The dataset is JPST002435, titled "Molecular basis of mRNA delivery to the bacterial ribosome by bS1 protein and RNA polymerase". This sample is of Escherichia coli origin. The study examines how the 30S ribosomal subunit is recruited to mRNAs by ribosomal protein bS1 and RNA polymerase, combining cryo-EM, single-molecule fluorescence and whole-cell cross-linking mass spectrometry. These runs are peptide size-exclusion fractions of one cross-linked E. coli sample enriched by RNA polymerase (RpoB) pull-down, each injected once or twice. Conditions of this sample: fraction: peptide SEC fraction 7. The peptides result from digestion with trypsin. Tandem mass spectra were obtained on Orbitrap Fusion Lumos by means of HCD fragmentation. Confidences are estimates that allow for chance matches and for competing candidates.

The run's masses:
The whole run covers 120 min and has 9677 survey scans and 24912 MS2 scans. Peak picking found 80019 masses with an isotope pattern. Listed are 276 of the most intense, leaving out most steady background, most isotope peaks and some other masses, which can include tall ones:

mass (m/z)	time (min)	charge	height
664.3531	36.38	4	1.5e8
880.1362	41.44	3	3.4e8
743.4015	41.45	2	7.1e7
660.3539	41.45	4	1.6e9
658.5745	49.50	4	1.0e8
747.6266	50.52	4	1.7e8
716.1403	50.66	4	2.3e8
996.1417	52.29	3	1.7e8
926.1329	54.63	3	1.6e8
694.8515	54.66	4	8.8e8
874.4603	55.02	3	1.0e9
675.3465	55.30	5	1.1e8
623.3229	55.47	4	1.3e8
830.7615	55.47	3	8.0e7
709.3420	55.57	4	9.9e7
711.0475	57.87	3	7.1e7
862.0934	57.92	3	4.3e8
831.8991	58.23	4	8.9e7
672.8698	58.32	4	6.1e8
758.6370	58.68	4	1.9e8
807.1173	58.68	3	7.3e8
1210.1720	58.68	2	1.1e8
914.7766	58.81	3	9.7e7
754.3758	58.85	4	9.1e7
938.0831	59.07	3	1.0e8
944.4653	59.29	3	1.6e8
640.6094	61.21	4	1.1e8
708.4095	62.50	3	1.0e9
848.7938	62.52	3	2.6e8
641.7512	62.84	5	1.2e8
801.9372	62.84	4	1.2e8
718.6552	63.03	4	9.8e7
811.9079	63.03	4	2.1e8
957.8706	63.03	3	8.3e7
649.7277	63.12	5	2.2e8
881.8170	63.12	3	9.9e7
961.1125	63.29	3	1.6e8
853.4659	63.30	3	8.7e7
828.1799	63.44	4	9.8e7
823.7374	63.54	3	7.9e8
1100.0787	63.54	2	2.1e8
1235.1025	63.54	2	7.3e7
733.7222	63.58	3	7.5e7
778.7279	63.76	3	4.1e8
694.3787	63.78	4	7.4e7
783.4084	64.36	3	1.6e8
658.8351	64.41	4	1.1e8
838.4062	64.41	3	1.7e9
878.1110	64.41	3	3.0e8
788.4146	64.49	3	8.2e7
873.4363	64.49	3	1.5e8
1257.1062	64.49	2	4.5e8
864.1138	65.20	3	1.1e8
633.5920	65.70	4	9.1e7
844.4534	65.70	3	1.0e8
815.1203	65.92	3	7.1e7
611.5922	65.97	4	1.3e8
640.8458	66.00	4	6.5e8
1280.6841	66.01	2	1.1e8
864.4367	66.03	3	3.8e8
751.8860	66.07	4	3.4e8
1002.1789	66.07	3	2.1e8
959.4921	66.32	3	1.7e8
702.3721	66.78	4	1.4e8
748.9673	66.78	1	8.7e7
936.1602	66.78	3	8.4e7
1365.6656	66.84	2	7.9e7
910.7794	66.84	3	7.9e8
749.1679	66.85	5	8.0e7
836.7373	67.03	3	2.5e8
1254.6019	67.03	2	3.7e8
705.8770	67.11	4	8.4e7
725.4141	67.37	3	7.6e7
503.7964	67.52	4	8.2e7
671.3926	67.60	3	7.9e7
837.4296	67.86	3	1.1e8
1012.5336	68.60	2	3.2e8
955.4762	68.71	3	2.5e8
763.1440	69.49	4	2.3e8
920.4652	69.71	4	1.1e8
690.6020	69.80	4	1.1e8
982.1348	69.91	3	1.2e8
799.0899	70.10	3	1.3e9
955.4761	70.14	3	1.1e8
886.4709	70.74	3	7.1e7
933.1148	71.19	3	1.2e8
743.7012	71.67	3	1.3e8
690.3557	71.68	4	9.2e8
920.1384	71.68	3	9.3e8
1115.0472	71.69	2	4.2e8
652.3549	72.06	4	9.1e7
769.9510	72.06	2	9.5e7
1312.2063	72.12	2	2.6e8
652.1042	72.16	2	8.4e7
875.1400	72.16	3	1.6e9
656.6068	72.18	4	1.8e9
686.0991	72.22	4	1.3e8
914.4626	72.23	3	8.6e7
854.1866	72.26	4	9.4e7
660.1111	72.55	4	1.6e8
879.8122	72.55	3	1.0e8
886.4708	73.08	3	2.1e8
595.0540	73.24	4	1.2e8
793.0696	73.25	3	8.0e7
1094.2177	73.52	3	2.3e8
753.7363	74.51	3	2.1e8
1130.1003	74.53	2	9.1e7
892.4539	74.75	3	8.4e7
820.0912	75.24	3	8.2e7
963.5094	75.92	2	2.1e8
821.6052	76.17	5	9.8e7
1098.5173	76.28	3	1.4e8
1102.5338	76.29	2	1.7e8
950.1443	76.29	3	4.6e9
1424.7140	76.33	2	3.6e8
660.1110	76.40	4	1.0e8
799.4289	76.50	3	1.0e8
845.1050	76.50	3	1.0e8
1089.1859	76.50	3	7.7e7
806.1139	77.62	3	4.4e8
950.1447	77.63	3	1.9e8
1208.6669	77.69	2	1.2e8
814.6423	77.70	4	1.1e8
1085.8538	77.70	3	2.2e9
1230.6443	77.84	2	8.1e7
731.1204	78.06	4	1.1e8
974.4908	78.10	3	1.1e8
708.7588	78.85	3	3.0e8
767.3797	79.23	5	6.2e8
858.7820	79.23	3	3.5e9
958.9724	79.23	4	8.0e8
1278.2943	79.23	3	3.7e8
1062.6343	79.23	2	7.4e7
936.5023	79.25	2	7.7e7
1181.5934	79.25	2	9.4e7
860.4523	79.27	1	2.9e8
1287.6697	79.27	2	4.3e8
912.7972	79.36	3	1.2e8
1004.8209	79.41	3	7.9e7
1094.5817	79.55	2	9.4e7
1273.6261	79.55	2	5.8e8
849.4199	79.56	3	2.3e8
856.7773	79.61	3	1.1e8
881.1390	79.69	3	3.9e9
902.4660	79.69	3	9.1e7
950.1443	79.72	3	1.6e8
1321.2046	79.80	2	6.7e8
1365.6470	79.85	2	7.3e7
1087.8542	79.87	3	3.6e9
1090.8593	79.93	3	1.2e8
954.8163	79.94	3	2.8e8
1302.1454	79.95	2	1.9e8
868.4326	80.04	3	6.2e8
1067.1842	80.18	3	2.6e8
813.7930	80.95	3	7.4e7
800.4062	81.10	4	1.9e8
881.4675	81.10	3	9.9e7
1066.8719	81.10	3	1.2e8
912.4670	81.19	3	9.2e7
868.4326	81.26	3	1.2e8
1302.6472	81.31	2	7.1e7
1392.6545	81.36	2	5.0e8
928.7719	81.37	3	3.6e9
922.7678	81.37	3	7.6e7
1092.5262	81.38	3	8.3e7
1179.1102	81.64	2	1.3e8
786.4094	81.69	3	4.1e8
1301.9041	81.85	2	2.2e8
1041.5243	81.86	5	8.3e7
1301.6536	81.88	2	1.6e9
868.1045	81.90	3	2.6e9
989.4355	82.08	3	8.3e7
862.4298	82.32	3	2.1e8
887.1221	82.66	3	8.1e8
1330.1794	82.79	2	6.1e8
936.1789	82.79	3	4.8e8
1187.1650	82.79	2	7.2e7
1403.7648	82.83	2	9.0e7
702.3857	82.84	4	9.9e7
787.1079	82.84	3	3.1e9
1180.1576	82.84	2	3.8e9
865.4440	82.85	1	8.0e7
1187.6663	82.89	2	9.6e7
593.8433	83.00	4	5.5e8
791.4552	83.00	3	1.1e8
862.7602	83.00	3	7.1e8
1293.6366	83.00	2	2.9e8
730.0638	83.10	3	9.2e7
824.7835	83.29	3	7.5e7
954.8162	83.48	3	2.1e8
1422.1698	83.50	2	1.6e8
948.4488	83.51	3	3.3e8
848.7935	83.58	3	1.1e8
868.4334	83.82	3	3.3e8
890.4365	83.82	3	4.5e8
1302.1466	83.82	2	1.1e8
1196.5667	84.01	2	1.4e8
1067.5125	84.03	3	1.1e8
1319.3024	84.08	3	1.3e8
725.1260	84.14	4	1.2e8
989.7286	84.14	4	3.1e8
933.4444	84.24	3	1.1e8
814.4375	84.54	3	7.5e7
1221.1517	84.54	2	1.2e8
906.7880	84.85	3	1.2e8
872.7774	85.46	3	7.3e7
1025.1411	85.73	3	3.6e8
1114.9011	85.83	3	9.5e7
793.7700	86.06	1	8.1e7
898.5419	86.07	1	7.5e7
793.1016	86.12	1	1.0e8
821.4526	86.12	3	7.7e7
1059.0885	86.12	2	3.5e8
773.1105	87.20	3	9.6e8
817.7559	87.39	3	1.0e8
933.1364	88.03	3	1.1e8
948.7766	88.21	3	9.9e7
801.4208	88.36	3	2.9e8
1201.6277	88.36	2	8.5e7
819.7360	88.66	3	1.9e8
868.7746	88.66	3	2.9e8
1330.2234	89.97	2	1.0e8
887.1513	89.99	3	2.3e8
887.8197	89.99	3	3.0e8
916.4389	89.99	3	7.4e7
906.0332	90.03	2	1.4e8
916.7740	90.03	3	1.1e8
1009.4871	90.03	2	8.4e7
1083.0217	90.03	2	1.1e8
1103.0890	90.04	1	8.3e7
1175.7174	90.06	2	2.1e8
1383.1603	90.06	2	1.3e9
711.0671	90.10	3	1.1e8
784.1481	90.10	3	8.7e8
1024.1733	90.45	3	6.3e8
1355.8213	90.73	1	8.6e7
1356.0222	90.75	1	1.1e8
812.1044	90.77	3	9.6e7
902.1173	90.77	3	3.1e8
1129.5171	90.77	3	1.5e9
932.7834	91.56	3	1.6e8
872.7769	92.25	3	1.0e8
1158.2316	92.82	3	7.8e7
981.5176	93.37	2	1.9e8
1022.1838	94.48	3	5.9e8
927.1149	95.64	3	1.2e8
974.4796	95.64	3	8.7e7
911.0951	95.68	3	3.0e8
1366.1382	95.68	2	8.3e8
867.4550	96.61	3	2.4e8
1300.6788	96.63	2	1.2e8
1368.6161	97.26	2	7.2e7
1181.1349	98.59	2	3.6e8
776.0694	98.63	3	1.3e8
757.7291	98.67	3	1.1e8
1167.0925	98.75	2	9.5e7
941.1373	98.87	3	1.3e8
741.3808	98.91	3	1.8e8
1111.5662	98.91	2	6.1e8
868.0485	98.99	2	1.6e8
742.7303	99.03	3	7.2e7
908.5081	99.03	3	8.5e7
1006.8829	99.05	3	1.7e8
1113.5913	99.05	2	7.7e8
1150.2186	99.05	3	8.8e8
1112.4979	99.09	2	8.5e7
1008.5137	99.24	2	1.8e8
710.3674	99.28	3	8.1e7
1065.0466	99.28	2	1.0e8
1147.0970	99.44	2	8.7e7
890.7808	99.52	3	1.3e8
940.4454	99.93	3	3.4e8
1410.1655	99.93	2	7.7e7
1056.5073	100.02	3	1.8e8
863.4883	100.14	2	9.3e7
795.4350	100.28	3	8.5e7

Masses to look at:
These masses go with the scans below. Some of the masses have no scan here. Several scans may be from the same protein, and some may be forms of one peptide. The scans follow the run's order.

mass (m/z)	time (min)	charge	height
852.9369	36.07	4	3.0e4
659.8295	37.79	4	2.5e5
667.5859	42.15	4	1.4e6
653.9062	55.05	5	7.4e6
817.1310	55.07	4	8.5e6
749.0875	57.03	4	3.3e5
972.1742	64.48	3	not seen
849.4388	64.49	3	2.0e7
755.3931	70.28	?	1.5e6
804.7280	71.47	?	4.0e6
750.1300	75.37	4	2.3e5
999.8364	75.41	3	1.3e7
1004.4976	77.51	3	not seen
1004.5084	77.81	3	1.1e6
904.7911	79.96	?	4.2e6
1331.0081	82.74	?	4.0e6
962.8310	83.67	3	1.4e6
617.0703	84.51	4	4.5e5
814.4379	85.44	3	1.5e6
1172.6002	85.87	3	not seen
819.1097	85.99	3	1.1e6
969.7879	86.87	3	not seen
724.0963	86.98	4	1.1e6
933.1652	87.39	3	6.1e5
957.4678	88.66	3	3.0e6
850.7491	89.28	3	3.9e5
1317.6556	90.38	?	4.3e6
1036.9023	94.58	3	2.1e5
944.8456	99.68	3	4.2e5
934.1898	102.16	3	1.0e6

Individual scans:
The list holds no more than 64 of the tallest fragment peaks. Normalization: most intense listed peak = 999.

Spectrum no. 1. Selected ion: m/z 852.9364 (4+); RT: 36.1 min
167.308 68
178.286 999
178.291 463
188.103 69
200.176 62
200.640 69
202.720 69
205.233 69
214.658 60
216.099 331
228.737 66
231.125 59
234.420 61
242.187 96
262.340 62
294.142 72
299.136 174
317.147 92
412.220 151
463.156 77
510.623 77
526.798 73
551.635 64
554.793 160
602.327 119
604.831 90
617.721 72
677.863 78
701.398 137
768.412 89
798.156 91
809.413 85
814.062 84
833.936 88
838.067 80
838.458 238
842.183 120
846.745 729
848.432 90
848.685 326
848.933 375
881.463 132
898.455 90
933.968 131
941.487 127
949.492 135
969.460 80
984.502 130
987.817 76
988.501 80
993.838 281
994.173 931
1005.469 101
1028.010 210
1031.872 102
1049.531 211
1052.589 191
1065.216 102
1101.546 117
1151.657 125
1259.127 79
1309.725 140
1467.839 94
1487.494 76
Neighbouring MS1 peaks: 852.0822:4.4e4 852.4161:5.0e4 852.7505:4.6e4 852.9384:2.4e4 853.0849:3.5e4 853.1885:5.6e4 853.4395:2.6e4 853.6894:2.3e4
Peak assignments: 602.327 y5; 701.398 y6 +V; 838.458 y7 +H; 1052.589 y9 +TI; 526.798 y9(2+); 1151.657 y10 +V; 1309.725 y12 +SA; 833.936 y15(2+) +DNQ; 898.455 y16(2+) +E; 933.968 y17(2+) +A; 984.502 y18(2+) +T; 1028.010 y19(2+) +S; 1101.546 y20(2+) +F; 993.838 y27(3+); 1065.216 y29(3+) +TI; 216.099 b2 +NT; 317.147 b3 +T; 554.793 b10(2+); 677.863 b12(2+) +VF; 299.136 b3-H2O; 412.220 b4-H2O; 188.103 a2; 848.432 precursor-H2O(4+); 848.685 precursor-NH3(4+); 848.933 precursor-NH3(4+) M+1; 994.173 y27(3+) M+1
Match: NTTIPTKHSQVFSTAEDNQSAVTIHVLQGER (confidence 0.99)

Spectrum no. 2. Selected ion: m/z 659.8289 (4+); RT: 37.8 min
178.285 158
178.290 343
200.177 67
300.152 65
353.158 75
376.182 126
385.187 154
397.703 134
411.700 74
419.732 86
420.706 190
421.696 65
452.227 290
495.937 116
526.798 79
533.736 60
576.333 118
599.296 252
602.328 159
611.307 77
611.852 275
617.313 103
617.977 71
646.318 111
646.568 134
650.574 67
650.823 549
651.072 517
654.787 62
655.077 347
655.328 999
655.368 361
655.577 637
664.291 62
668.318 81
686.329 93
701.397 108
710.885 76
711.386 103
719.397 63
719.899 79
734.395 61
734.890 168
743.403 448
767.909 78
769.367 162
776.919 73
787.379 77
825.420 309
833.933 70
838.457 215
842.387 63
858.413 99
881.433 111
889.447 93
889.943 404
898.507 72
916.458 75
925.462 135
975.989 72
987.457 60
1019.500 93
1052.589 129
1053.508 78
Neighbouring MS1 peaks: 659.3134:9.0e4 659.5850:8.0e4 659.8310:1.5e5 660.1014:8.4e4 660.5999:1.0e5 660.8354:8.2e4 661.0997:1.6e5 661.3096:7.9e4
Peak assignments: 602.328 y5; 701.397 y6 +V; 838.457 y7 +H; 419.732 y7(2+); 1052.589 y9 +TI; 526.798 y9(2+); 576.333 y10(2+) +V; 611.852 y11(2+) +A; 655.368 y12(2+) +S; 719.397 y13(2+) +Q; 767.909 y14(2+) +N(-nh3); 825.420 y15(2+) +D; 889.943 y16(2+) +E; 925.462 y17(2+) +A; 617.313 y17(3+); 975.989 y18(2+) +T; 1019.500 y19(2+) +S; 353.158 b3 +HSQ; 452.227 b4 +V; 599.296 b5 +F; 300.152 b5(2+); 686.329 b6 +S; 787.379 b7 +T; 858.413 b8 +A; 987.457 b9 +E; 664.291 b12(2+) +DN(-nh3)Q; 710.885 y13-NH3(2+); 881.433 y16-NH3(2+); 916.458 y17-H2O(2+); 668.318 b6-H2O; 769.367 b7-H2O; 385.187 b7-H2O(2+); 420.706 b8-H2O(2+); 655.328 precursor-H2O(4+); 655.577 precursor-H2O(4+) M+1; 711.386 y13-NH3(2+) M+1; 719.899 y13(2+) M+1
Match: HSQVFSTAEDN(-nh3)QSAVTIHVLQGER (confidence 0.30); or HSQVFSTAEDNQ(-nh3)SAVTIHVLQGER (confidence 0.05); or anything else (confidence 0.65)

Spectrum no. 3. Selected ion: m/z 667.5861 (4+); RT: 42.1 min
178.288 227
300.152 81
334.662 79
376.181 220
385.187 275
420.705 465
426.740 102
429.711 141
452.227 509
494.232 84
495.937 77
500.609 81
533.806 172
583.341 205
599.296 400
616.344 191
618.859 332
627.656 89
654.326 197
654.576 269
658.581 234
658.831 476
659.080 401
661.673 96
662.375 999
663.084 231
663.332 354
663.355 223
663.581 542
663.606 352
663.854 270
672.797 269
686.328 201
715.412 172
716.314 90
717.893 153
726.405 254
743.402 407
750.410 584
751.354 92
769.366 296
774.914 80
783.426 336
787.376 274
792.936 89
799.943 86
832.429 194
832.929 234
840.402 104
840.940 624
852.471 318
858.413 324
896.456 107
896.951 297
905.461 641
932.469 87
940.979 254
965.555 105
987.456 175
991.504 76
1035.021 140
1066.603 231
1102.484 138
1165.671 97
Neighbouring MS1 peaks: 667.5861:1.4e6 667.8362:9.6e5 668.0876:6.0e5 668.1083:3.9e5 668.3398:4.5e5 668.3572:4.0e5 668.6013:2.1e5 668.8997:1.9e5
Peak assignments: 616.344 y5; 715.412 y6 +V; 852.471 y7 +H; 426.740 y7(2+); 965.555 y8 +I; 1066.603 y9 +T; 533.806 y9(2+); 1165.671 y10 +V; 583.341 y10(2+); 618.859 y11(2+) +A; 662.375 y12(2+) +S; 726.405 y13(2+) +Q; 783.426 y14(2+) +N; 840.940 y15(2+) +D; 905.461 y16(2+) +E; 940.979 y17(2+) +A; 627.656 y17(3+); 991.504 y18(2+) +T; 1035.021 y19(2+) +S; 452.227 b4; 599.296 b5 +F; 300.152 b5(2+); 686.328 b6 +S; 787.376 b7 +T; 858.413 b8 +A; 429.711 b8(2+); 987.456 b9 +E; 494.232 b9(2+); 1102.484 b10 +D; 672.797 b12(2+) +NQ; 716.314 b13(2+) +S; 717.893 y13-NH3(2+); 774.914 y14-NH3(2+); 832.429 y15-NH3(2+); 896.456 y16-H2O(2+); 896.951 y16-NH3(2+); 932.469 y17-NH3(2+); 334.662 b6-H2O(2+); 769.366 b7-H2O; 385.187 b7-H2O(2+); 840.402 b8-H2O; 420.705 b8-H2O(2+); 663.084 precursor-H2O(4+); 663.332 precursor-NH3(4+); 663.581 precursor-NH3(4+) M+1; 832.929 y15-NH3(2+) M+1
Match: HSQVFSTAEDNQSAVTIHVLQGE(me)R (confidence 0.80); or anything else (confidence 0.20)

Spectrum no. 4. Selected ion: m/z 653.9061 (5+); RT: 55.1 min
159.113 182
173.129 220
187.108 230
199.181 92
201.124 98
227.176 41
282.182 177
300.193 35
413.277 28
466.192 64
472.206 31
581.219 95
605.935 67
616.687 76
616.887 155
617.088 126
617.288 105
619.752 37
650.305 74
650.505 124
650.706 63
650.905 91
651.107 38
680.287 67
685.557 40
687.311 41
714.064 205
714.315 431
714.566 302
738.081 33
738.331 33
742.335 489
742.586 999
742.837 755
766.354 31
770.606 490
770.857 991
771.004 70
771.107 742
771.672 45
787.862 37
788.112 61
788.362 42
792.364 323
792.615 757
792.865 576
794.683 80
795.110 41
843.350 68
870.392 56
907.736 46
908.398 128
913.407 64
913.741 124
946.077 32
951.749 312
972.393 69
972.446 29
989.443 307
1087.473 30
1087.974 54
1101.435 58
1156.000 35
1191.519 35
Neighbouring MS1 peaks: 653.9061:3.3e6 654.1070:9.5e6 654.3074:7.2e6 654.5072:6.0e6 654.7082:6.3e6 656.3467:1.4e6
Peak assignments: 466.192 y3 +MC(cam)R; 581.219 y4 +D; 680.287 y5 +V; 843.350 y6 +Y; 972.393 y7 +E; 1101.435 y8 +E; 619.752 y9(2+) +H; 908.398 y14(2+); 605.935 y14(3+); 972.446 y15(2+) +K; 1087.473 y17(2+) +DD; 1156.000 y18(2+) +H; 771.004 y18(3+); 1191.519 y19(2+) +A; 794.683 y19(3+); 870.392 y21(3+) +NI; 913.407 y22(3+) +E; 951.749 y23(3+) +D; 989.443 y24(3+) +L; 616.687 y25(5+) +I; 187.108 b2 +VS; 300.193 b3 +I; 413.277 b4 +L; 282.182 b3-H2O; 159.113 a2; 650.305 precursor-H2O(5+); 650.505 precursor-NH3(5+); 472.206 LDEN internal; 616.887 y25(5+) M+1; 617.088 y25(5+) M+2; 617.288 y25(5+) M+3; 650.706 precursor-NH3(5+) M+1; 650.905 precursor-NH3(5+) M+2; 651.107 precursor-NH3(5+) M+3; 913.741 y22(3+) M+1; 1087.974 y17(2+) M+1
Match: VSILDENIAHDDKPGLYFHEEYVDMC(cam)R (confidence 0.99)

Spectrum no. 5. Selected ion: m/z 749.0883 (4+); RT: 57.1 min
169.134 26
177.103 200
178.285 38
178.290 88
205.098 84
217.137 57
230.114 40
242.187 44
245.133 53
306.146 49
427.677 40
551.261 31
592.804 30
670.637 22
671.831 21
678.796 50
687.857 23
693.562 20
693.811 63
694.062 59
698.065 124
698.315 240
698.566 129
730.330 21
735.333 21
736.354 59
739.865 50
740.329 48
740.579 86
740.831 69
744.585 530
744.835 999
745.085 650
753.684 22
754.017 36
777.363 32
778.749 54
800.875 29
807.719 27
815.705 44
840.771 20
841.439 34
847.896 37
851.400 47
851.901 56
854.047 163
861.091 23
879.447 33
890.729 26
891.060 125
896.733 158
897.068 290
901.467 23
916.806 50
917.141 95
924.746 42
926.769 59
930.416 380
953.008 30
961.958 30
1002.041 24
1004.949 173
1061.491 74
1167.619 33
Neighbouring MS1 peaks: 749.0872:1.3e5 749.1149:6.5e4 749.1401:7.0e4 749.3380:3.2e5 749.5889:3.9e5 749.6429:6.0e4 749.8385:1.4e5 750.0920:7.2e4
Peak assignments: 551.261 y9(2+); 671.831 y11(2+) +QI; 736.354 y12(2+) +E; 800.875 y13(2+) +E; 851.400 y14(2+) +T; 1004.949 y16(2+) +FC(cam); 1061.491 y17(2+) +I; 753.684 y18(3+) +H; 777.363 y19(3+) +A; 815.705 y20(3+) +D; 854.047 y21(3+) +D; 896.733 y22(3+) +Q; 930.416 y23(3+) +T; 698.065 y23(4+); 205.098 b2 +GF; 306.146 b3 +T; 427.677 b8-H2O(2+); 177.103 a2; 744.585 precursor-H2O(4+); 744.835 precursor-NH3(4+); 230.114 TQ internal; 698.315 y23(4+) M+1; 698.566 y23(4+) M+2; 745.085 precursor-NH3(4+) M+1; 754.017 y18(3+) M+1; 851.901 y14(2+) M+1; 897.068 y22(3+) M+1
Match: GFTQDDAHIFC(cam)TEEQIRDEVN(-nh3)GC(cam)IR (confidence 0.65); or anything else (confidence 0.35)

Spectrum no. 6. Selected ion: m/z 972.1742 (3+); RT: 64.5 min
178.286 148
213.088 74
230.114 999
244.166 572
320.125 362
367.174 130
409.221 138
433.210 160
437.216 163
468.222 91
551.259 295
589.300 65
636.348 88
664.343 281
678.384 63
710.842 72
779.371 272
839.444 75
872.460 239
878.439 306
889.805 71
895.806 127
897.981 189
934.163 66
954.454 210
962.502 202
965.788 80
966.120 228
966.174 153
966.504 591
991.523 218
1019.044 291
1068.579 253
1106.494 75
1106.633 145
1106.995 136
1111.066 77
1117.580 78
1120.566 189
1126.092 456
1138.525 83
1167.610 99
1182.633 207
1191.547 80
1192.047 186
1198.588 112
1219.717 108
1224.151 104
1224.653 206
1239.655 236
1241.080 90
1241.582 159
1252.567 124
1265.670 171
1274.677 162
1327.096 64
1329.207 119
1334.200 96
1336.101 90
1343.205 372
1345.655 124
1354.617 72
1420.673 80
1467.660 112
Peak assignments: none
Match: unidentified

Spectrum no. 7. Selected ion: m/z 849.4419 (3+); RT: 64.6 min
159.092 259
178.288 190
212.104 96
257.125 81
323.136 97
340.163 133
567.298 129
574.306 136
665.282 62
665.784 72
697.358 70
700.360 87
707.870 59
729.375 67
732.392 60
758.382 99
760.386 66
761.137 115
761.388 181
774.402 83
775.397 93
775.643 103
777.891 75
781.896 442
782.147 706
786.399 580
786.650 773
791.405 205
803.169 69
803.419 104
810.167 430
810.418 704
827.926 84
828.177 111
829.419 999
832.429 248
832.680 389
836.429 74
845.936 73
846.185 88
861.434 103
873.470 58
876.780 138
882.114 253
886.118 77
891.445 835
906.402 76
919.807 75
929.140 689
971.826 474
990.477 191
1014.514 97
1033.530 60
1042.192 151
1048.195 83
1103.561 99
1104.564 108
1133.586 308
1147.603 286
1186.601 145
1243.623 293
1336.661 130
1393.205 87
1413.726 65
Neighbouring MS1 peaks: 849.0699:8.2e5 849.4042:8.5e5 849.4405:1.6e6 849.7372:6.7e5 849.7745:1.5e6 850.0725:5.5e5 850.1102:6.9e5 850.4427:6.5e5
Peak assignments: none
Match: none found

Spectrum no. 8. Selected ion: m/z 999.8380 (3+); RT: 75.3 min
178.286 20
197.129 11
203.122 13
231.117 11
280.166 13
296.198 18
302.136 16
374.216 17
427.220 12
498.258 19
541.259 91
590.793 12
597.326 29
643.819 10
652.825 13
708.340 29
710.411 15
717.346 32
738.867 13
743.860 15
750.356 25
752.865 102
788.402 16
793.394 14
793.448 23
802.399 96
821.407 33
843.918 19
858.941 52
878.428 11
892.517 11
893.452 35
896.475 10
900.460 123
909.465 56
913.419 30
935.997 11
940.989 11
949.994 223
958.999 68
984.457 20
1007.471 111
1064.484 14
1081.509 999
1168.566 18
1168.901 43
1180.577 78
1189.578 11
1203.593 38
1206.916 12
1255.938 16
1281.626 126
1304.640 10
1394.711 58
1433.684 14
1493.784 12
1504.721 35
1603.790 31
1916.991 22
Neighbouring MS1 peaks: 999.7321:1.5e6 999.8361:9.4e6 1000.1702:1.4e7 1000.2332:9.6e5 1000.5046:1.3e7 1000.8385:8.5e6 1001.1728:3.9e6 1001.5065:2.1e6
Peak assignments: 374.216 y3 +AQR; 750.356 y6 +FND; 913.419 y7 +Y; 984.457 y8 +A; 1081.509 y9 +P; 541.259 y9(2+); 1180.577 y10 +V; 590.793 y10(2+); 1281.626 y11 +T; 1394.711 y12 +I; 1493.784 y13 +V; 821.407 b7; 878.428 b8 +G; 1007.471 b9 +E; 1203.593 b11 +PV; 1304.640 b12 +T; 652.825 b12(2+); 1433.684 b13 +E; 717.346 b13(2+); 1504.721 b14 +A; 752.865 b14(2+); 1603.790 b15 +V; 802.399 b15(2+); 858.941 b16(2+) +I; 909.465 b17(2+) +T; 1916.991 b18 +V; 958.999 b18(2+); 1064.484 y9-NH3; 643.819 b12-H2O(2+); 708.340 b13-H2O(2+); 743.860 b14-H2O(2+); 793.394 b15-H2O(2+); 900.460 b17-H2O(2+); 949.994 b18-H2O(2+); 197.129 PV internal; 302.136 TAE internal; 427.220 EPVT internal; 498.258 PVTEA internal; 597.326 PVTEAV internal
Match: KTAEDYLGEPVTEAVITVPAYFNDAQR (confidence 0.99)

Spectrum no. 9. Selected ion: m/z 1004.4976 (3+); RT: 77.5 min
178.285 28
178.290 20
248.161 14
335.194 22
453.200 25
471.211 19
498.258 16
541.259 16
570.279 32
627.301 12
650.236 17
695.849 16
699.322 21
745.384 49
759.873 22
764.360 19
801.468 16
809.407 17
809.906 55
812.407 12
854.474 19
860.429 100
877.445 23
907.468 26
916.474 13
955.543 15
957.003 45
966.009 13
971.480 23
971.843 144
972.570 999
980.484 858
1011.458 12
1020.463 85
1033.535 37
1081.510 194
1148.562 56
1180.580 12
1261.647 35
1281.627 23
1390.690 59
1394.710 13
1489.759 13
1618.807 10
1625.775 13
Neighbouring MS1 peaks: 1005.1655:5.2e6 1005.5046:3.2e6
Peak assignments: 1081.510 y9; 541.259 y9(2+); 1180.580 y10 +V; 1281.627 y11 +T; 1394.710 y12 +I; 759.873 b14(2+); 809.407 b15(2+) +V; 916.474 b17(2+) +IT; 966.009 b18(2+) +V; 907.468 b17-H2O(2+); 957.003 b18-H2O(2+)
Match: KTAEDYLGE(me)PVTEAVITVPAYFNDAQR (confidence 0.10); or KTAEDYLGEPVTE(me)AVITVPAYFNDAQR (confidence 0.10); or KTAE(me)DYLGEPVTEAVITVPAYFNDAQR (confidence 0.10); or anything else (confidence 0.70)

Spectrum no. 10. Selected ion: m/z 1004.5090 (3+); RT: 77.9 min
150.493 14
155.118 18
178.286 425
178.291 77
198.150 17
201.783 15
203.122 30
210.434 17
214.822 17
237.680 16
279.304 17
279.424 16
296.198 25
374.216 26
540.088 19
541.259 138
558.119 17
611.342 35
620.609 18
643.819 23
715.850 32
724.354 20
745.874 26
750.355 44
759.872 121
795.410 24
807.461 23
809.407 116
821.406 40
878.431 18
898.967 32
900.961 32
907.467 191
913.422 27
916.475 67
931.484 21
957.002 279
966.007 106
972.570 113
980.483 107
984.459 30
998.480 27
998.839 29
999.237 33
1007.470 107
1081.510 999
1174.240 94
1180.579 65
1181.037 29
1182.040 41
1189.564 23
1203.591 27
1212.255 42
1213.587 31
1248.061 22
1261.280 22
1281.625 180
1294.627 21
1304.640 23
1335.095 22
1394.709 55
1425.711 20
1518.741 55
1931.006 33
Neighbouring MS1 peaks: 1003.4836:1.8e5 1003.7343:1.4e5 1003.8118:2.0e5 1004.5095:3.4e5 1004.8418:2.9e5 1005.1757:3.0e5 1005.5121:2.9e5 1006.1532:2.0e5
Compared with scan 8, this peptide measures about 14.01 Da heavier. The peaks in common include scan 8's y6, y7, y8, y9, y9(2+), y10, y11 and y12. Shifted by that mass, divided by the ion's charge: scan 8's b13(2+) to 724.354, b14 to 1518.741, b14(2+) to 759.872, b15(2+) to 809.407, b17(2+) to 916.475.
Peak assignments: 374.216 y3 +AQR; 750.355 y6 +FND; 913.422 y7 +Y; 984.459 y8 +A; 1081.510 y9 +P; 541.259 y9(2+); 1180.579 y10 +V; 1281.625 y11 +T; 1394.709 y12 +I; 821.406 b7; 878.431 b8 +G; 1007.470 b9 +E; 1203.591 b11 +PV; 1304.640 b12 +T; 724.354 b13(2+) +E(me); 1518.741 b14 +A; 759.872 b14(2+); 809.407 b15(2+) +V; 916.475 b17(2+) +IT; 1931.006 b18 +V; 966.007 b18(2+); 643.819 b12-H2O(2+); 907.467 b17-H2O(2+); 957.002 b18-H2O(2+); 998.839 precursor-NH3(3+); 611.342 PVTE(me)AV internal
Match: KTAEDYLGEPVTE(me)AVITVPAYFNDAQR (confidence 0.90)

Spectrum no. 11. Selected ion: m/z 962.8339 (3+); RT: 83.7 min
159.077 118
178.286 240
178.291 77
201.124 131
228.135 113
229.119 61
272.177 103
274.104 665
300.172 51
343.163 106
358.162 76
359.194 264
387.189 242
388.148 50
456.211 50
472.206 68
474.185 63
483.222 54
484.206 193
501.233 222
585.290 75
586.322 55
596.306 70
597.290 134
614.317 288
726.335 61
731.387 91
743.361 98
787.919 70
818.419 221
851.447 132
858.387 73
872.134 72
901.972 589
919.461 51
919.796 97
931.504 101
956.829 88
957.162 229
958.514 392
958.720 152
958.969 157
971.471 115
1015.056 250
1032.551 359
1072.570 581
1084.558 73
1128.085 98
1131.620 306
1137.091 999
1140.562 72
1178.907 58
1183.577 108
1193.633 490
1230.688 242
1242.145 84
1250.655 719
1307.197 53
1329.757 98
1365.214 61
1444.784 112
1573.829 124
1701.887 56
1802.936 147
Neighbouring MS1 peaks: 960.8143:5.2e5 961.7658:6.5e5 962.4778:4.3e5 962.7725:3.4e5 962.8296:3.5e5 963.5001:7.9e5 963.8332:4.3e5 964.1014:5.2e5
Peak assignments: 731.387 y6; 818.419 y7 +S; 931.504 y8 +L; 1032.551 y9 +T; 1131.620 y10 +V; 1230.688 y11 +V; 1329.757 y12 +V; 1444.784 y13 +D; 1573.829 y14 +E; 1701.887 y15 +Q; 851.447 y15(2+); 1802.936 y16 +T; 901.972 y16(2+); 958.514 y17(2+) +I; 1015.056 y18(2+) +L; 1072.570 y19(2+) +D; 1137.091 y20(2+) +E; 1193.633 y21(2+) +L; 1250.655 y22(2+) +N; 1307.197 y23(2+) +I; 159.077 b2 +SA; 274.104 b3 +D; 387.189 b4 +I; 501.233 b5 +N; 614.317 b6 +L; 743.361 b7 +E; 858.387 b8 +D; 971.471 b9 +L; 1084.558 b10 +I; 1128.085 y20-H2O(2+); 1242.145 y22-NH3(2+); 483.222 b5-H2O; 484.206 b5-NH3; 596.306 b6-H2O; 597.290 b6-NH3; 726.335 b7-NH3; 359.194 a4; 586.322 a6; 956.829 precursor-H2O(3+); 957.162 precursor-NH3(3+); 201.124 VT internal; 228.135 IN internal; 229.119 DI internal; 343.163 DIN internal; 358.162 LED internal; 472.206 NLED internal; 474.185 TQED internal
Match: SADINLEDLITQEDVVVTLSHQGYVK (confidence 0.99)

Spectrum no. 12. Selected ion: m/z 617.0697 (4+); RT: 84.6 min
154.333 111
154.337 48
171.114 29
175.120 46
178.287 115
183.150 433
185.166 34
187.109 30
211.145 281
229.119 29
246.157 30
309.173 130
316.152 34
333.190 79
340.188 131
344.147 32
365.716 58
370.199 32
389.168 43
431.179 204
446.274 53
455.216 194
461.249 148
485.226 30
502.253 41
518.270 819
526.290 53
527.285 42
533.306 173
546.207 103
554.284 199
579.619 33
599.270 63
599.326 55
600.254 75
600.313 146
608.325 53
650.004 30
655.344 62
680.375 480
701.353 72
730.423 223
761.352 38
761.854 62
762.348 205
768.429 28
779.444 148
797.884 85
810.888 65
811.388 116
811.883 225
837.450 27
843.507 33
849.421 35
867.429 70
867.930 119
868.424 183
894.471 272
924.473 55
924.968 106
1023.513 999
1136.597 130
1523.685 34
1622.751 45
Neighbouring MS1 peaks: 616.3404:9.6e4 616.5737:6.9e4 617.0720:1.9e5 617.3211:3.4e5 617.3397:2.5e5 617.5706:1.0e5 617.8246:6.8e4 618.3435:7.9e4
Peak assignments: 175.120 y1 +R; 461.249 y4 +GQT; 518.270 y5 +G; 309.173 y6(2+) +V; 730.423 y7 +L; 365.716 y7(2+); 843.507 y8 +I; 849.421 y16(2+); 171.114 b2 +VA; 527.285 b5 +LQD; 655.344 b7 +AG; 768.429 b8 +L; 1523.685 b15; 1622.751 b16 +V; 599.326 y6-H2O; 600.313 y6-NH3; 837.450 b9-H2O; 344.147 IDD internal
Match: VALQDAGLSVSDIDDVILVGGQTR + an aluminium ion in place of three protons (+23.958 Da) (site open) (confidence 0.40); or anything else (confidence 0.60)

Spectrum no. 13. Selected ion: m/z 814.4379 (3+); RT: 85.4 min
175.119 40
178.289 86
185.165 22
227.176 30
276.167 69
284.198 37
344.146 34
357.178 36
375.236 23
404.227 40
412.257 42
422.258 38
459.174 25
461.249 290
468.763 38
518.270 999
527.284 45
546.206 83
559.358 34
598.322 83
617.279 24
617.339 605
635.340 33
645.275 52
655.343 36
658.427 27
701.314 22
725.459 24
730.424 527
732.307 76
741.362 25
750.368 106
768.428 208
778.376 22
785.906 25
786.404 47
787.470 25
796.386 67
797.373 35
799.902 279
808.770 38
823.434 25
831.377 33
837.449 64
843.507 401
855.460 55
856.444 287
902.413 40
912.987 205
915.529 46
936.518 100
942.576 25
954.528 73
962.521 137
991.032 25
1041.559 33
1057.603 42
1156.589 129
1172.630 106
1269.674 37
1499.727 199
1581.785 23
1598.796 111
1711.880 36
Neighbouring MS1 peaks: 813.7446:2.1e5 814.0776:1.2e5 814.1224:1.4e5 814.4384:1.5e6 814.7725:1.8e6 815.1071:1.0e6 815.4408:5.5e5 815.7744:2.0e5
Peak assignments: 175.119 y1 +R; 276.167 y2 +T; 404.227 y3 +Q; 461.249 y4 +G; 518.270 y5 +G; 617.339 y6 +V; 730.424 y7 +L; 843.507 y8 +I; 422.258 y8(2+); 942.576 y9 +V; 1057.603 y10 +D; 1172.630 y11 +D; 837.449 y16(2+); 284.198 b3 +VAL; 412.257 b4 +Q; 527.284 b5 +D; 598.322 b6 +A; 655.343 b7 +G; 768.428 b8 +L; 855.460 b9 +S; 954.528 b10 +V; 1041.559 b11 +S; 1156.589 b12 +D; 1269.674 b13 +I; 1499.727 b15 +DD; 1598.796 b16 +V; 1711.880 b17 +I; 936.518 b10-H2O; 227.176 IL internal; 344.146 DID internal; 357.178 LQD internal; 459.174 DIDD internal
Match: VALQDAGLSVSDIDDVILVGGQTR (confidence 0.99)

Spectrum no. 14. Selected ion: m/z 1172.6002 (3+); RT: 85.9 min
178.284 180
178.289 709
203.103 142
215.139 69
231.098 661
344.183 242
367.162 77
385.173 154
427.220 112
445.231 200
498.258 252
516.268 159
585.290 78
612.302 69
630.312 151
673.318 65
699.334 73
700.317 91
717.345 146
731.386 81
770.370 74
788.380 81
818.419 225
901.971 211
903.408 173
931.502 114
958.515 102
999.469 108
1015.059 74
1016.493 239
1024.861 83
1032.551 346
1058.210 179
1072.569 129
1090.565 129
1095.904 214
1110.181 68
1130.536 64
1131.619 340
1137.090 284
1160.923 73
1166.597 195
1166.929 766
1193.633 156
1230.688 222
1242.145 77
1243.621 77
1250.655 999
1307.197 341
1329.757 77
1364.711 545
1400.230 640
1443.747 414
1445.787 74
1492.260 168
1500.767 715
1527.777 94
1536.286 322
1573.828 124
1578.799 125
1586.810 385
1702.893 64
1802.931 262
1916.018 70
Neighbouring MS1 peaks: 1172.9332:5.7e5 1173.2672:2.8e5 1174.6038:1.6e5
Against scan 11, the neutral mass is about 629.30 Da heavier. The peaks in common include scan 11's y16(2+), y17(2+), y18(2+), y19(2+), y20(2+), y21(2+), y22(2+) and y23(2+). Shifted by that mass: scan 11's b2 to 788.380 (b8 here), b3 to 903.408 (b9 here), b4 to 1016.493 (b10 here), b5 to 1130.536 (b11 here), b6 to 1243.621 (b12 here).
Peak assignments: 731.386 y6; 818.419 y7 +S; 931.502 y8 +L; 1032.551 y9 +T; 1131.619 y10 +V; 1230.688 y11 +V; 1329.757 y12 +V; 1573.828 y14 +ED; 1802.931 y16 +TQ; 901.971 y16(2+); 1916.018 y17 +I; 958.515 y17(2+); 1015.059 y18(2+) +L; 1072.569 y19(2+) +D; 1137.090 y20(2+) +E; 1193.633 y21(2+) +L; 1250.655 y22(2+) +N; 1307.197 y23(2+) +I; 1364.711 y24(2+) +D; 1400.230 y25(2+) +A; 1443.747 y26(2+) +S; 1500.767 y27(2+) +N; 1536.286 y28(2+) +A; 1586.810 y29(2+) +T; 1058.210 y29(3+); 1095.904 y30(3+) +I; 231.098 b2 +TE; 344.183 b3 +I; 445.231 b4 +T; 516.268 b5 +A; 630.312 b6 +N; 717.345 b7 +S; 788.380 b8 +A; 903.408 b9 +D; 1016.493 b10 +I; 1130.536 b11 +N; 1243.621 b12 +L; 1242.145 y22-NH3(2+); 1492.260 y27-NH3(2+); 1527.777 y28-NH3(2+); 427.220 b4-H2O; 498.258 b5-H2O; 612.302 b6-H2O; 699.334 b7-H2O; 700.317 b7-NH3; 770.370 b8-H2O; 999.469 b10-NH3; 203.103 a2; 1166.597 precursor-H2O(3+); 1166.929 precursor-NH3(3+); 215.139 IT internal
Match: TEITANSADINLEDLITQEDVVVTLSHQGYVK (confidence 0.99)

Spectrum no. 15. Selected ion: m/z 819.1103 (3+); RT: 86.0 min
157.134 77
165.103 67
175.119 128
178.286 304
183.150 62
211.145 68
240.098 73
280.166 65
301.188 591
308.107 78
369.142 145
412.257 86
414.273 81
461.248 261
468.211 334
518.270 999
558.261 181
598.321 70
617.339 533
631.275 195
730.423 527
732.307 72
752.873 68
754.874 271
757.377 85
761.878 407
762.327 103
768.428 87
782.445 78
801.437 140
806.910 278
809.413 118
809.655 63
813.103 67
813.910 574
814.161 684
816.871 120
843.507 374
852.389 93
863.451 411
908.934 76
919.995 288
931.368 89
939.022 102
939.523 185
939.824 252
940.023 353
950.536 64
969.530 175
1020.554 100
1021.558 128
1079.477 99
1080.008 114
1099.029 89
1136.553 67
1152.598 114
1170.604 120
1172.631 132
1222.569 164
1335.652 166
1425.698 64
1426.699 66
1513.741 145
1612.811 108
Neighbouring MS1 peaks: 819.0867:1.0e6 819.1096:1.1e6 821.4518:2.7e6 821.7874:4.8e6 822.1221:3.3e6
Peak assignments: none
Match: none found

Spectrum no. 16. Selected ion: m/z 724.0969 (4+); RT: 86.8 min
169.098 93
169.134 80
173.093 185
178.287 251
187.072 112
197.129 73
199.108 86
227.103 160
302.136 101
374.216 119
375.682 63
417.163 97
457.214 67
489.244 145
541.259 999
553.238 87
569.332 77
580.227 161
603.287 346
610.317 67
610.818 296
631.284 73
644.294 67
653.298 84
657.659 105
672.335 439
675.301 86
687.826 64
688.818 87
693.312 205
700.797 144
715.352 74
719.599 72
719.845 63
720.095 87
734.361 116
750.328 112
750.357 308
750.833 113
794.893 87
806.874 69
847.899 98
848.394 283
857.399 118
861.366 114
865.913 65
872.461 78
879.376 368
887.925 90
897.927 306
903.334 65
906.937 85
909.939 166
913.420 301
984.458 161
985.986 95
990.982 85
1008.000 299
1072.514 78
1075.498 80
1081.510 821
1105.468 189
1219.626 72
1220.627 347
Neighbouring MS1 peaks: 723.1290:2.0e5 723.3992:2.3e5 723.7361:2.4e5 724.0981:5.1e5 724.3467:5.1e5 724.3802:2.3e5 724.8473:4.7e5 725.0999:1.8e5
Peak assignments: none
Match: no confident match

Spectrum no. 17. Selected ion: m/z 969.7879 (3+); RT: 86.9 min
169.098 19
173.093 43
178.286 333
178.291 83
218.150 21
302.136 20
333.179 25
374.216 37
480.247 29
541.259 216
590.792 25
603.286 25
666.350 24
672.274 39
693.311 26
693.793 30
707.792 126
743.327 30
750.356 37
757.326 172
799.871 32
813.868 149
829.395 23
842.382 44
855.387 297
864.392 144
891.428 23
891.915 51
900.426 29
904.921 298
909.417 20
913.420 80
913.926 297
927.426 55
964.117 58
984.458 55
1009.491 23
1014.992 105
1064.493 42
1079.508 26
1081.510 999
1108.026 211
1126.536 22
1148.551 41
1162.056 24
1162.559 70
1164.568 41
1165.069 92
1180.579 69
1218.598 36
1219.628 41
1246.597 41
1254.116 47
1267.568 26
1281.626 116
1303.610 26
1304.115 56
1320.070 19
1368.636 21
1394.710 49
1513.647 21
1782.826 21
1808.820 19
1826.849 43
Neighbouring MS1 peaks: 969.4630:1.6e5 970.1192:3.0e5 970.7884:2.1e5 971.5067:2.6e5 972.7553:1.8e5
Compared with scan 8, this peptide measures about 90.15 Da lighter. Recurring here: that scan's y7, y8, y9, y9(2+), y10, y10(2+), y11 and y12. Shifted by that mass: that scan's b15 to 1513.647 (b14 here), b18 to 1826.849 (b17 here).
Peak assignments: 374.216 y3 +AQR; 603.286 y5 +ND; 750.356 y6 +F; 913.420 y7 +Y; 984.458 y8 +A; 1081.510 y9 +P; 541.259 y9(2+); 1180.579 y10 +V; 590.792 y10(2+); 1281.626 y11 +T; 1394.710 y12 +I; 1014.992 y18(2+); 1079.508 y19(2+) +E; 1108.026 y20(2+) +G; 1164.568 y21(2+) +L; 1303.610 y23(2+) +DY; 173.093 b2 +TA; 302.136 b3 +E; 693.311 b6 +DYL; 1513.647 b14; 1826.849 b17 +ITV; 1064.493 y9-NH3; 1162.559 y10-H2O; 1808.820 b17-H2O; 964.117 precursor-NH3(3+); 169.098 PA internal; 1165.069 y21(2+) M+1; 1304.115 y23(2+) M+1
Match: TAEDYLGEPVTEAVITVPAYFNDAQR with a calcium ion in place of two protons (+37.947 Da); the site is not settled (confidence 0.90)

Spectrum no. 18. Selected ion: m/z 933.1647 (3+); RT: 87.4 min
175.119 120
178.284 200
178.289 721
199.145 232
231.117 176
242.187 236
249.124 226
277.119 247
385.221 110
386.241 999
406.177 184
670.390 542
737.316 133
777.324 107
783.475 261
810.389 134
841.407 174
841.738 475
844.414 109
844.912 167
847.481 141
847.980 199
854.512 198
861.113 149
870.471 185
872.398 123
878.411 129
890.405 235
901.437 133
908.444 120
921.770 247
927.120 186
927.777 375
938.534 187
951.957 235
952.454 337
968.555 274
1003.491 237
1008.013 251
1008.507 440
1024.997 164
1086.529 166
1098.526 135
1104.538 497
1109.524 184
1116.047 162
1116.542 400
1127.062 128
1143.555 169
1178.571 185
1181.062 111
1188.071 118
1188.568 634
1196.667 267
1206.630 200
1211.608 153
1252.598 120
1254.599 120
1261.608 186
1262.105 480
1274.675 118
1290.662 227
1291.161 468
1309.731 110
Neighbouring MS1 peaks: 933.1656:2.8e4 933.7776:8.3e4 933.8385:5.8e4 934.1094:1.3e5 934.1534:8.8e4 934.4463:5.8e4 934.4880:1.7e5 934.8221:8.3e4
Peak assignments: 386.241 y4; 670.390 y7 +GNL; 783.475 y8 +L; 854.512 y9 +A; 968.555 y10 +N; 1196.667 y12 +DL; 847.481 y17(2+); 777.324 b9; 890.405 b10 +I; 1003.491 b11 +L; 1104.538 b12 +T; 872.398 b10-H2O; 1086.529 b12-H2O; 847.980 y17(2+) M+1
Match: TVC(cam)SGSAGGILTPISSLDLNALGNLPAAK (confidence 0.90)

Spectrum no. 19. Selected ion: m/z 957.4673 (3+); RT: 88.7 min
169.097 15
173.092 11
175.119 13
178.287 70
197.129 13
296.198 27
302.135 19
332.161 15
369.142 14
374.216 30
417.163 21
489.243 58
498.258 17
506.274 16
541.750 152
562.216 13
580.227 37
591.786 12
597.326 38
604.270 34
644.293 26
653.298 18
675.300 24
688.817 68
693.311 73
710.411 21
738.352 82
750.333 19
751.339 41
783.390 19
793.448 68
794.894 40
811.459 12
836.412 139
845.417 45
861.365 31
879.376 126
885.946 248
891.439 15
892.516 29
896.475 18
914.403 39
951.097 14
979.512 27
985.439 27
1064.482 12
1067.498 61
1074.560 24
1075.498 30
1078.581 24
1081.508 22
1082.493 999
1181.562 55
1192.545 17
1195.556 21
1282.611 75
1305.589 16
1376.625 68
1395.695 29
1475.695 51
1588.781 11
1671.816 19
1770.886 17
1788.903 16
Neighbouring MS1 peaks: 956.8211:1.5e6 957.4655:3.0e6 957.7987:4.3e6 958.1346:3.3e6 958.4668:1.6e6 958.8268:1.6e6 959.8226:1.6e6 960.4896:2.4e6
Against scan 17, the neutral mass is about 36.96 Da lighter. Shared peaks include that scan's b2, b3, b6 and y3.
Peak assignments: 175.119 y1 +R; 374.216 y3 +AQ; 489.243 y4 +D; 604.270 y5 +N(deam); 751.339 y6 +F; 914.403 y7 +Y; 985.439 y8 +A; 1082.493 y9 +P; 541.750 y9(2+); 1181.562 y10 +V; 1282.611 y11 +T; 1395.695 y12 +I; 173.092 b2 +TA; 302.135 b3 +E; 417.163 b4 +D; 580.227 b5 +Y; 693.311 b6 +L; 750.333 b7 +G; 879.376 b8 +E; 1075.498 b10 +PV; 1305.589 b12 +TE; 1376.625 b13 +A; 1475.695 b14 +V; 1588.781 b15 +I; 1788.903 b17 +TV; 1064.482 y9-H2O; 562.216 b5-H2O; 675.300 b6-H2O; 861.365 b8-H2O; 1671.816 b16-H2O; 1770.886 b17-H2O; 169.097 PA internal; 197.129 PV internal; 332.161 PAY internal; 498.258 PVTEA internal; 597.326 PVTEAV internal
Match: TAEDYLGEPVTEAVITVPAYFN(deam)DAQR (confidence 0.99)

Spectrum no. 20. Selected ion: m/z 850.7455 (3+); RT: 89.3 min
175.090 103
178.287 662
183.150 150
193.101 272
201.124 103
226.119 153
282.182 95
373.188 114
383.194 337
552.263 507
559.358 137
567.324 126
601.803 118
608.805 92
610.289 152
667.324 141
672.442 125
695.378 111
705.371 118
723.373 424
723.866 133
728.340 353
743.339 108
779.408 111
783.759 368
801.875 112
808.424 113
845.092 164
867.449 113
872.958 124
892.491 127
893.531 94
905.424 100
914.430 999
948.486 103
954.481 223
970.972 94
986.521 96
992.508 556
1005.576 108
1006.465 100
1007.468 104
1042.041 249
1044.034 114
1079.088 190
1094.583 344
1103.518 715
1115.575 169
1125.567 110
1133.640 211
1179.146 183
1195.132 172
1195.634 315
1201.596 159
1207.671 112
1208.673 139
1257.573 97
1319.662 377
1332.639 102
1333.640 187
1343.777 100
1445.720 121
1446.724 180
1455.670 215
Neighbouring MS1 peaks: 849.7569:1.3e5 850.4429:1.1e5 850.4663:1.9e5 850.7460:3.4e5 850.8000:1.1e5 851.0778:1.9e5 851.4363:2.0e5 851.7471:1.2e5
Peak assignments: 867.449 y7; 954.481 y8 +S; 1257.573 y11 +GDM; 1455.670 y13 +PT; 728.340 y13(2+); 801.875 y14(2+) +F; 914.430 y16(2+) +PQ; 970.972 y17(2+) +L; 610.289 b5; 723.373 b6 +L; 948.486 b8 +PQ; 905.424 y16-H2O(2+); 1333.640 b12-NH3; 695.378 a6; 373.188 PQF internal
Match: LGEYFLPQFPTGDMSTEDYLVK (confidence 0.90)
Likely interfering peptide: ESFHLM(ox)VLDLMLPGEDGLSIC(cam)R (3+, m/z 850.08): 705.371 y6; 1006.465 y9; 1103.518 y10; 1201.596 b10; 1332.639 b11; 1445.720 b12

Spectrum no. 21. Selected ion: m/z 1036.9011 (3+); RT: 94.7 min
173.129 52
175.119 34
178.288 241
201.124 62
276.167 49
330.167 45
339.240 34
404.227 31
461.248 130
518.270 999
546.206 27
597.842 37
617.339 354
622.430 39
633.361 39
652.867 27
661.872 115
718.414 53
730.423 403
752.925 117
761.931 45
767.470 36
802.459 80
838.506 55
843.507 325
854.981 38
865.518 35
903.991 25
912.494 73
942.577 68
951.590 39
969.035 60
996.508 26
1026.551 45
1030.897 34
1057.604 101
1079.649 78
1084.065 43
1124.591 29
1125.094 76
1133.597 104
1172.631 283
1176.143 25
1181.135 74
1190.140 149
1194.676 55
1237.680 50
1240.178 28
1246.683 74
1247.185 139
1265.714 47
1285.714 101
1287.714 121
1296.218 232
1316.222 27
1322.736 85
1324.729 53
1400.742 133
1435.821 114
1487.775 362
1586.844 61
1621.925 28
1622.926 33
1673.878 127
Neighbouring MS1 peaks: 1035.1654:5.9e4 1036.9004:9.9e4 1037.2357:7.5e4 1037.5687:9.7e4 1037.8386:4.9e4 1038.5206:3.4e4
Compared with scan 13, this peptide measures about 667.39 Da heavier. Recurring here: scan 13's y4, y5, y6, y7, y8, y9, y10 and y11. Shifted by that mass: that scan's b3 to 951.590 (b9 here), b4 to 1079.649 (b10 here), b5 to 1194.676 (b11 here), b6 to 1265.714 (b12 here), b7 to 1322.736 (b13 here).
Peak assignments: 175.119 y1 +R; 276.167 y2 +T; 404.227 y3 +Q; 461.248 y4 +G; 518.270 y5 +G; 617.339 y6 +V; 730.423 y7 +L; 843.507 y8 +I; 942.577 y9 +V; 1057.604 y10 +D; 1172.631 y11 +D; 1285.714 y12 +I; 1400.742 y13 +D; 1487.775 y14 +S; 1586.844 y15 +V; 1673.878 y16 +S; 201.124 b2 +SI; 330.167 b3 +E; 767.470 b7; 838.506 b8 +A; 951.590 b9 +L; 1079.649 b10 +Q; 1194.676 b11 +D; 597.842 b11(2+); 1265.714 b12 +A; 633.361 b12(2+); 1322.736 b13 +G; 661.872 b13(2+); 1435.821 b14 +L; 718.414 b14(2+); 761.931 b15(2+) +S; 1621.925 b16 +V; 854.981 b17(2+) +S; 912.494 b18(2+) +D; 969.035 b19(2+) +I; 1026.551 b20(2+) +D; 1084.065 b21(2+) +D; 1133.597 b22(2+) +V; 1190.140 b23(2+) +I; 1246.683 b24(2+) +L; 1296.218 b25(2+) +V; 1324.729 b26(2+) +G; 652.867 b13-H2O(2+); 752.925 b15-H2O(2+); 802.459 b16-H2O(2+); 1124.591 b22-H2O(2+); 1125.094 b22-NH3(2+); 1181.135 b23-H2O(2+); 1237.680 b24-H2O(2+); 1287.714 b25-NH3(2+); 1316.222 b26-NH3(2+); 173.129 a2; 1030.897 precursor-H2O(3+); 339.240 PLK internal; 622.430 PLKVAL internal; 1247.185 b24(2+) M+1; 1622.926 b16 M+1
Match: SIEPLKVALQDAGLSVSDIDDVILVGGQTR (confidence 0.99)

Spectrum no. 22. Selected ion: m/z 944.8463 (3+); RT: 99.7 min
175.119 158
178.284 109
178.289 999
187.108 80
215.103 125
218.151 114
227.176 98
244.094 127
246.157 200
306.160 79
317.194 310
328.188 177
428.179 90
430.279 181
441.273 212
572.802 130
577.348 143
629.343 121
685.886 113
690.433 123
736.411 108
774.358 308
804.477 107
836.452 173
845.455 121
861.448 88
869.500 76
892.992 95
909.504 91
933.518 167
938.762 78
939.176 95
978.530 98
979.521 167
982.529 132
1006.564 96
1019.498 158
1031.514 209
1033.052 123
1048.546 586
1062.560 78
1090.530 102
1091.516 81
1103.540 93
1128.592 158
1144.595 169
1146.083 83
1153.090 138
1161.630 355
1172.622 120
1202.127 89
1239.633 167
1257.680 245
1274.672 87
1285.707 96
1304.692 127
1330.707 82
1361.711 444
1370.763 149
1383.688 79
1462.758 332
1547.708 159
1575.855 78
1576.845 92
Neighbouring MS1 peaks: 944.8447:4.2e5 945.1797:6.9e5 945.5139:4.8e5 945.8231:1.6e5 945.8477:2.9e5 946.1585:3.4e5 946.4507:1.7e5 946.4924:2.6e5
Peak assignments: 218.151 y2 +AK; 1006.564 y10; 1383.688 y13 +ETM(ox); 982.529 y19(2+); 1033.052 y20(2+) +T; 215.103 b2 +DV; 328.188 b3 +L; 441.273 b4 +L; 869.500 b8; 187.108 a2; 939.176 precursor-NH3(3+)
Match: DVLLLDVTPLSLGIETM(ox)GGVM(ox)TTLIAK (confidence 0.90)

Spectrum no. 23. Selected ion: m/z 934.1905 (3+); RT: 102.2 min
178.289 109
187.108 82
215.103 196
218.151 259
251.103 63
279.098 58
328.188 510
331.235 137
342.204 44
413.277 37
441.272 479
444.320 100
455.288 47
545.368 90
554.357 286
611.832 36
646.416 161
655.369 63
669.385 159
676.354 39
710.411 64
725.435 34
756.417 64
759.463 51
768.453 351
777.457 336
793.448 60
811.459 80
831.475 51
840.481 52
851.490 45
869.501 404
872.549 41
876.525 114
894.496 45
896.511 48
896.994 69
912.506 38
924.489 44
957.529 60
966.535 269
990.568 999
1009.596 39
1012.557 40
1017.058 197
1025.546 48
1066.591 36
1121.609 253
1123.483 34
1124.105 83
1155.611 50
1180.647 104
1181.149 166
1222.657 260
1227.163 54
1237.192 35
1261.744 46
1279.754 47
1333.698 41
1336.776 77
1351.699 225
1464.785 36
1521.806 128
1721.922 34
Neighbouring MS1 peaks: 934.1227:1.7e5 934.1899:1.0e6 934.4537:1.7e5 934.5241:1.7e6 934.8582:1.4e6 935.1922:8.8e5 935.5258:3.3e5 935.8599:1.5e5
Compared with scan 22, this peptide measures about 31.97 Da lighter. Shared peaks include scan 22's b2, b3, b4, b8 and y2. Moved by the same mass, divided by the ion's charge: scan 22's y13 to 1351.699, y20(2+) to 1017.058.
Peak assignments: 218.151 y2 +AK; 331.235 y3 +I; 444.320 y4 +L; 545.368 y5 +T; 646.416 y6 +T; 777.457 y7 +M; 876.525 y8 +V; 990.568 y10 +GG; 1121.609 y11 +M; 1222.657 y12 +T; 611.832 y12(2+); 1351.699 y13 +E; 676.354 y13(2+); 1464.785 y14 +I; 1521.806 y15 +G; 1721.922 y17 +SL; 1017.058 y20(2+) +TPL; 1066.591 y21(2+) +V; 1124.105 y22(2+) +D; 1180.647 y23(2+) +L; 1237.192 y24(2+) +L; 215.103 b2 +DV; 328.188 b3 +L; 441.272 b4 +L; 554.357 b5 +L; 669.385 b6 +D; 768.453 b7 +V; 869.501 b8 +T; 1279.754 b12; 1336.776 b13 +G; 1333.698 y13-H2O; 957.529 y19-H2O(2+); 851.490 b8-H2O; 1261.744 b12-H2O; 187.108 a2; 413.277 a4; 342.204 LLD internal; 455.288 LLLD internal; 1181.149 y23(2+) M+1
Match: DVLLLDVTPLSLGIETMGGVMTTLIAK (confidence 0.99)

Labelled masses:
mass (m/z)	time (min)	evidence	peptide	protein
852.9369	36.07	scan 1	NTTIPTKHSQVFSTAEDNQSAVTIHVLQGER	dnaK
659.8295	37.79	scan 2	HSQVFSTAEDN(-nh3)QSAVTIHVLQGER (only a guess)	dnaK, if the peptide is right
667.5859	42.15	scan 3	HSQVFSTAEDNQSAVTIHVLQGE(me)R (uncertain)	dnaK, if the peptide is right
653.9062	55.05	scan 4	VSILDENIAHDDKPGLYFHEEYVDMC(cam)R	thrS
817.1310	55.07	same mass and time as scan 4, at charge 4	VSILDENIAHDDKPGLYFHEEYVDMC(cam)R	thrS
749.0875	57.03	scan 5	GFTQDDAHIFC(cam)TEEQIRDEVN(-nh3)GC(cam)IR (uncertain)	thrS, if the peptide is right
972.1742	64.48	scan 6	unknown	-
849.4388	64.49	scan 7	unknown	-
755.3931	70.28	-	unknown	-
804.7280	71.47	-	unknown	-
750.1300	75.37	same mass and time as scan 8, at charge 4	KTAEDYLGEPVTEAVITVPAYFNDAQR	dnaK
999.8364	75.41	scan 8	KTAEDYLGEPVTEAVITVPAYFNDAQR	dnaK
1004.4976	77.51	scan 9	KTAEDYLGE(me)PVTEAVITVPAYFNDAQR (only a guess)	dnaK, if the peptide is right
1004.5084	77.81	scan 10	KTAEDYLGEPVTE(me)AVITVPAYFNDAQR	dnaK
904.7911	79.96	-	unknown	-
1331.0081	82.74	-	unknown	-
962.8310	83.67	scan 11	SADINLEDLITQEDVVVTLSHQGYVK	gyrA
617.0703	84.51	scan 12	VALQDAGLSVSDIDDVILVGGQTR and an aluminium ion in place of three protons (+23.958 Da), position not fixed by the fragments (only a guess)	dnaK, if the peptide is right
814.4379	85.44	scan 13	VALQDAGLSVSDIDDVILVGGQTR	dnaK
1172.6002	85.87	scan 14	TEITANSADINLEDLITQEDVVVTLSHQGYVK	gyrA
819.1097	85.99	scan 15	unknown	-
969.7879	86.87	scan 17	TAEDYLGEPVTEAVITVPAYFNDAQR plus a calcium ion in place of two protons (+37.947 Da), site not determined	dnaK
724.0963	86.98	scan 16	unknown	-
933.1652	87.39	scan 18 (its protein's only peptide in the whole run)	TVC(cam)SGSAGGILTPISSLDLNALGNLPAAK	ptsA (rests on one peptide)
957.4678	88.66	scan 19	TAEDYLGEPVTEAVITVPAYFN(deam)DAQR	dnaK
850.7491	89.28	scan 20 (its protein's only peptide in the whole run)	LGEYFLPQFPTGDMSTEDYLVK	dnaE (rests on one peptide)
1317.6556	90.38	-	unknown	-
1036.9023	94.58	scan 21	SIEPLKVALQDAGLSVSDIDDVILVGGQTR	dnaK
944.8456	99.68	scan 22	DVLLLDVTPLSLGIETM(ox)GGVM(ox)TTLIAK	dnaK
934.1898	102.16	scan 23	DVLLLDVTPLSLGIETMGGVMTTLIAK	dnaK

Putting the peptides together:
- Scans 1, 8, 10, 13, 17, 19, 21, 22 and 23: 6 peptides of Chaperone protein DnaK (dnaK, P0A6Z0). These scans cover residues 125-151, 316-345 and 388-445 of its 638 residues. Scans 2, 3, 9 and 12 may belong here too.
- Scans 11 and 14: 2 peptides of DNA gyrase subunit A (gyrA, P0AES4). These scans cover residues 519-550 of its 875 residues.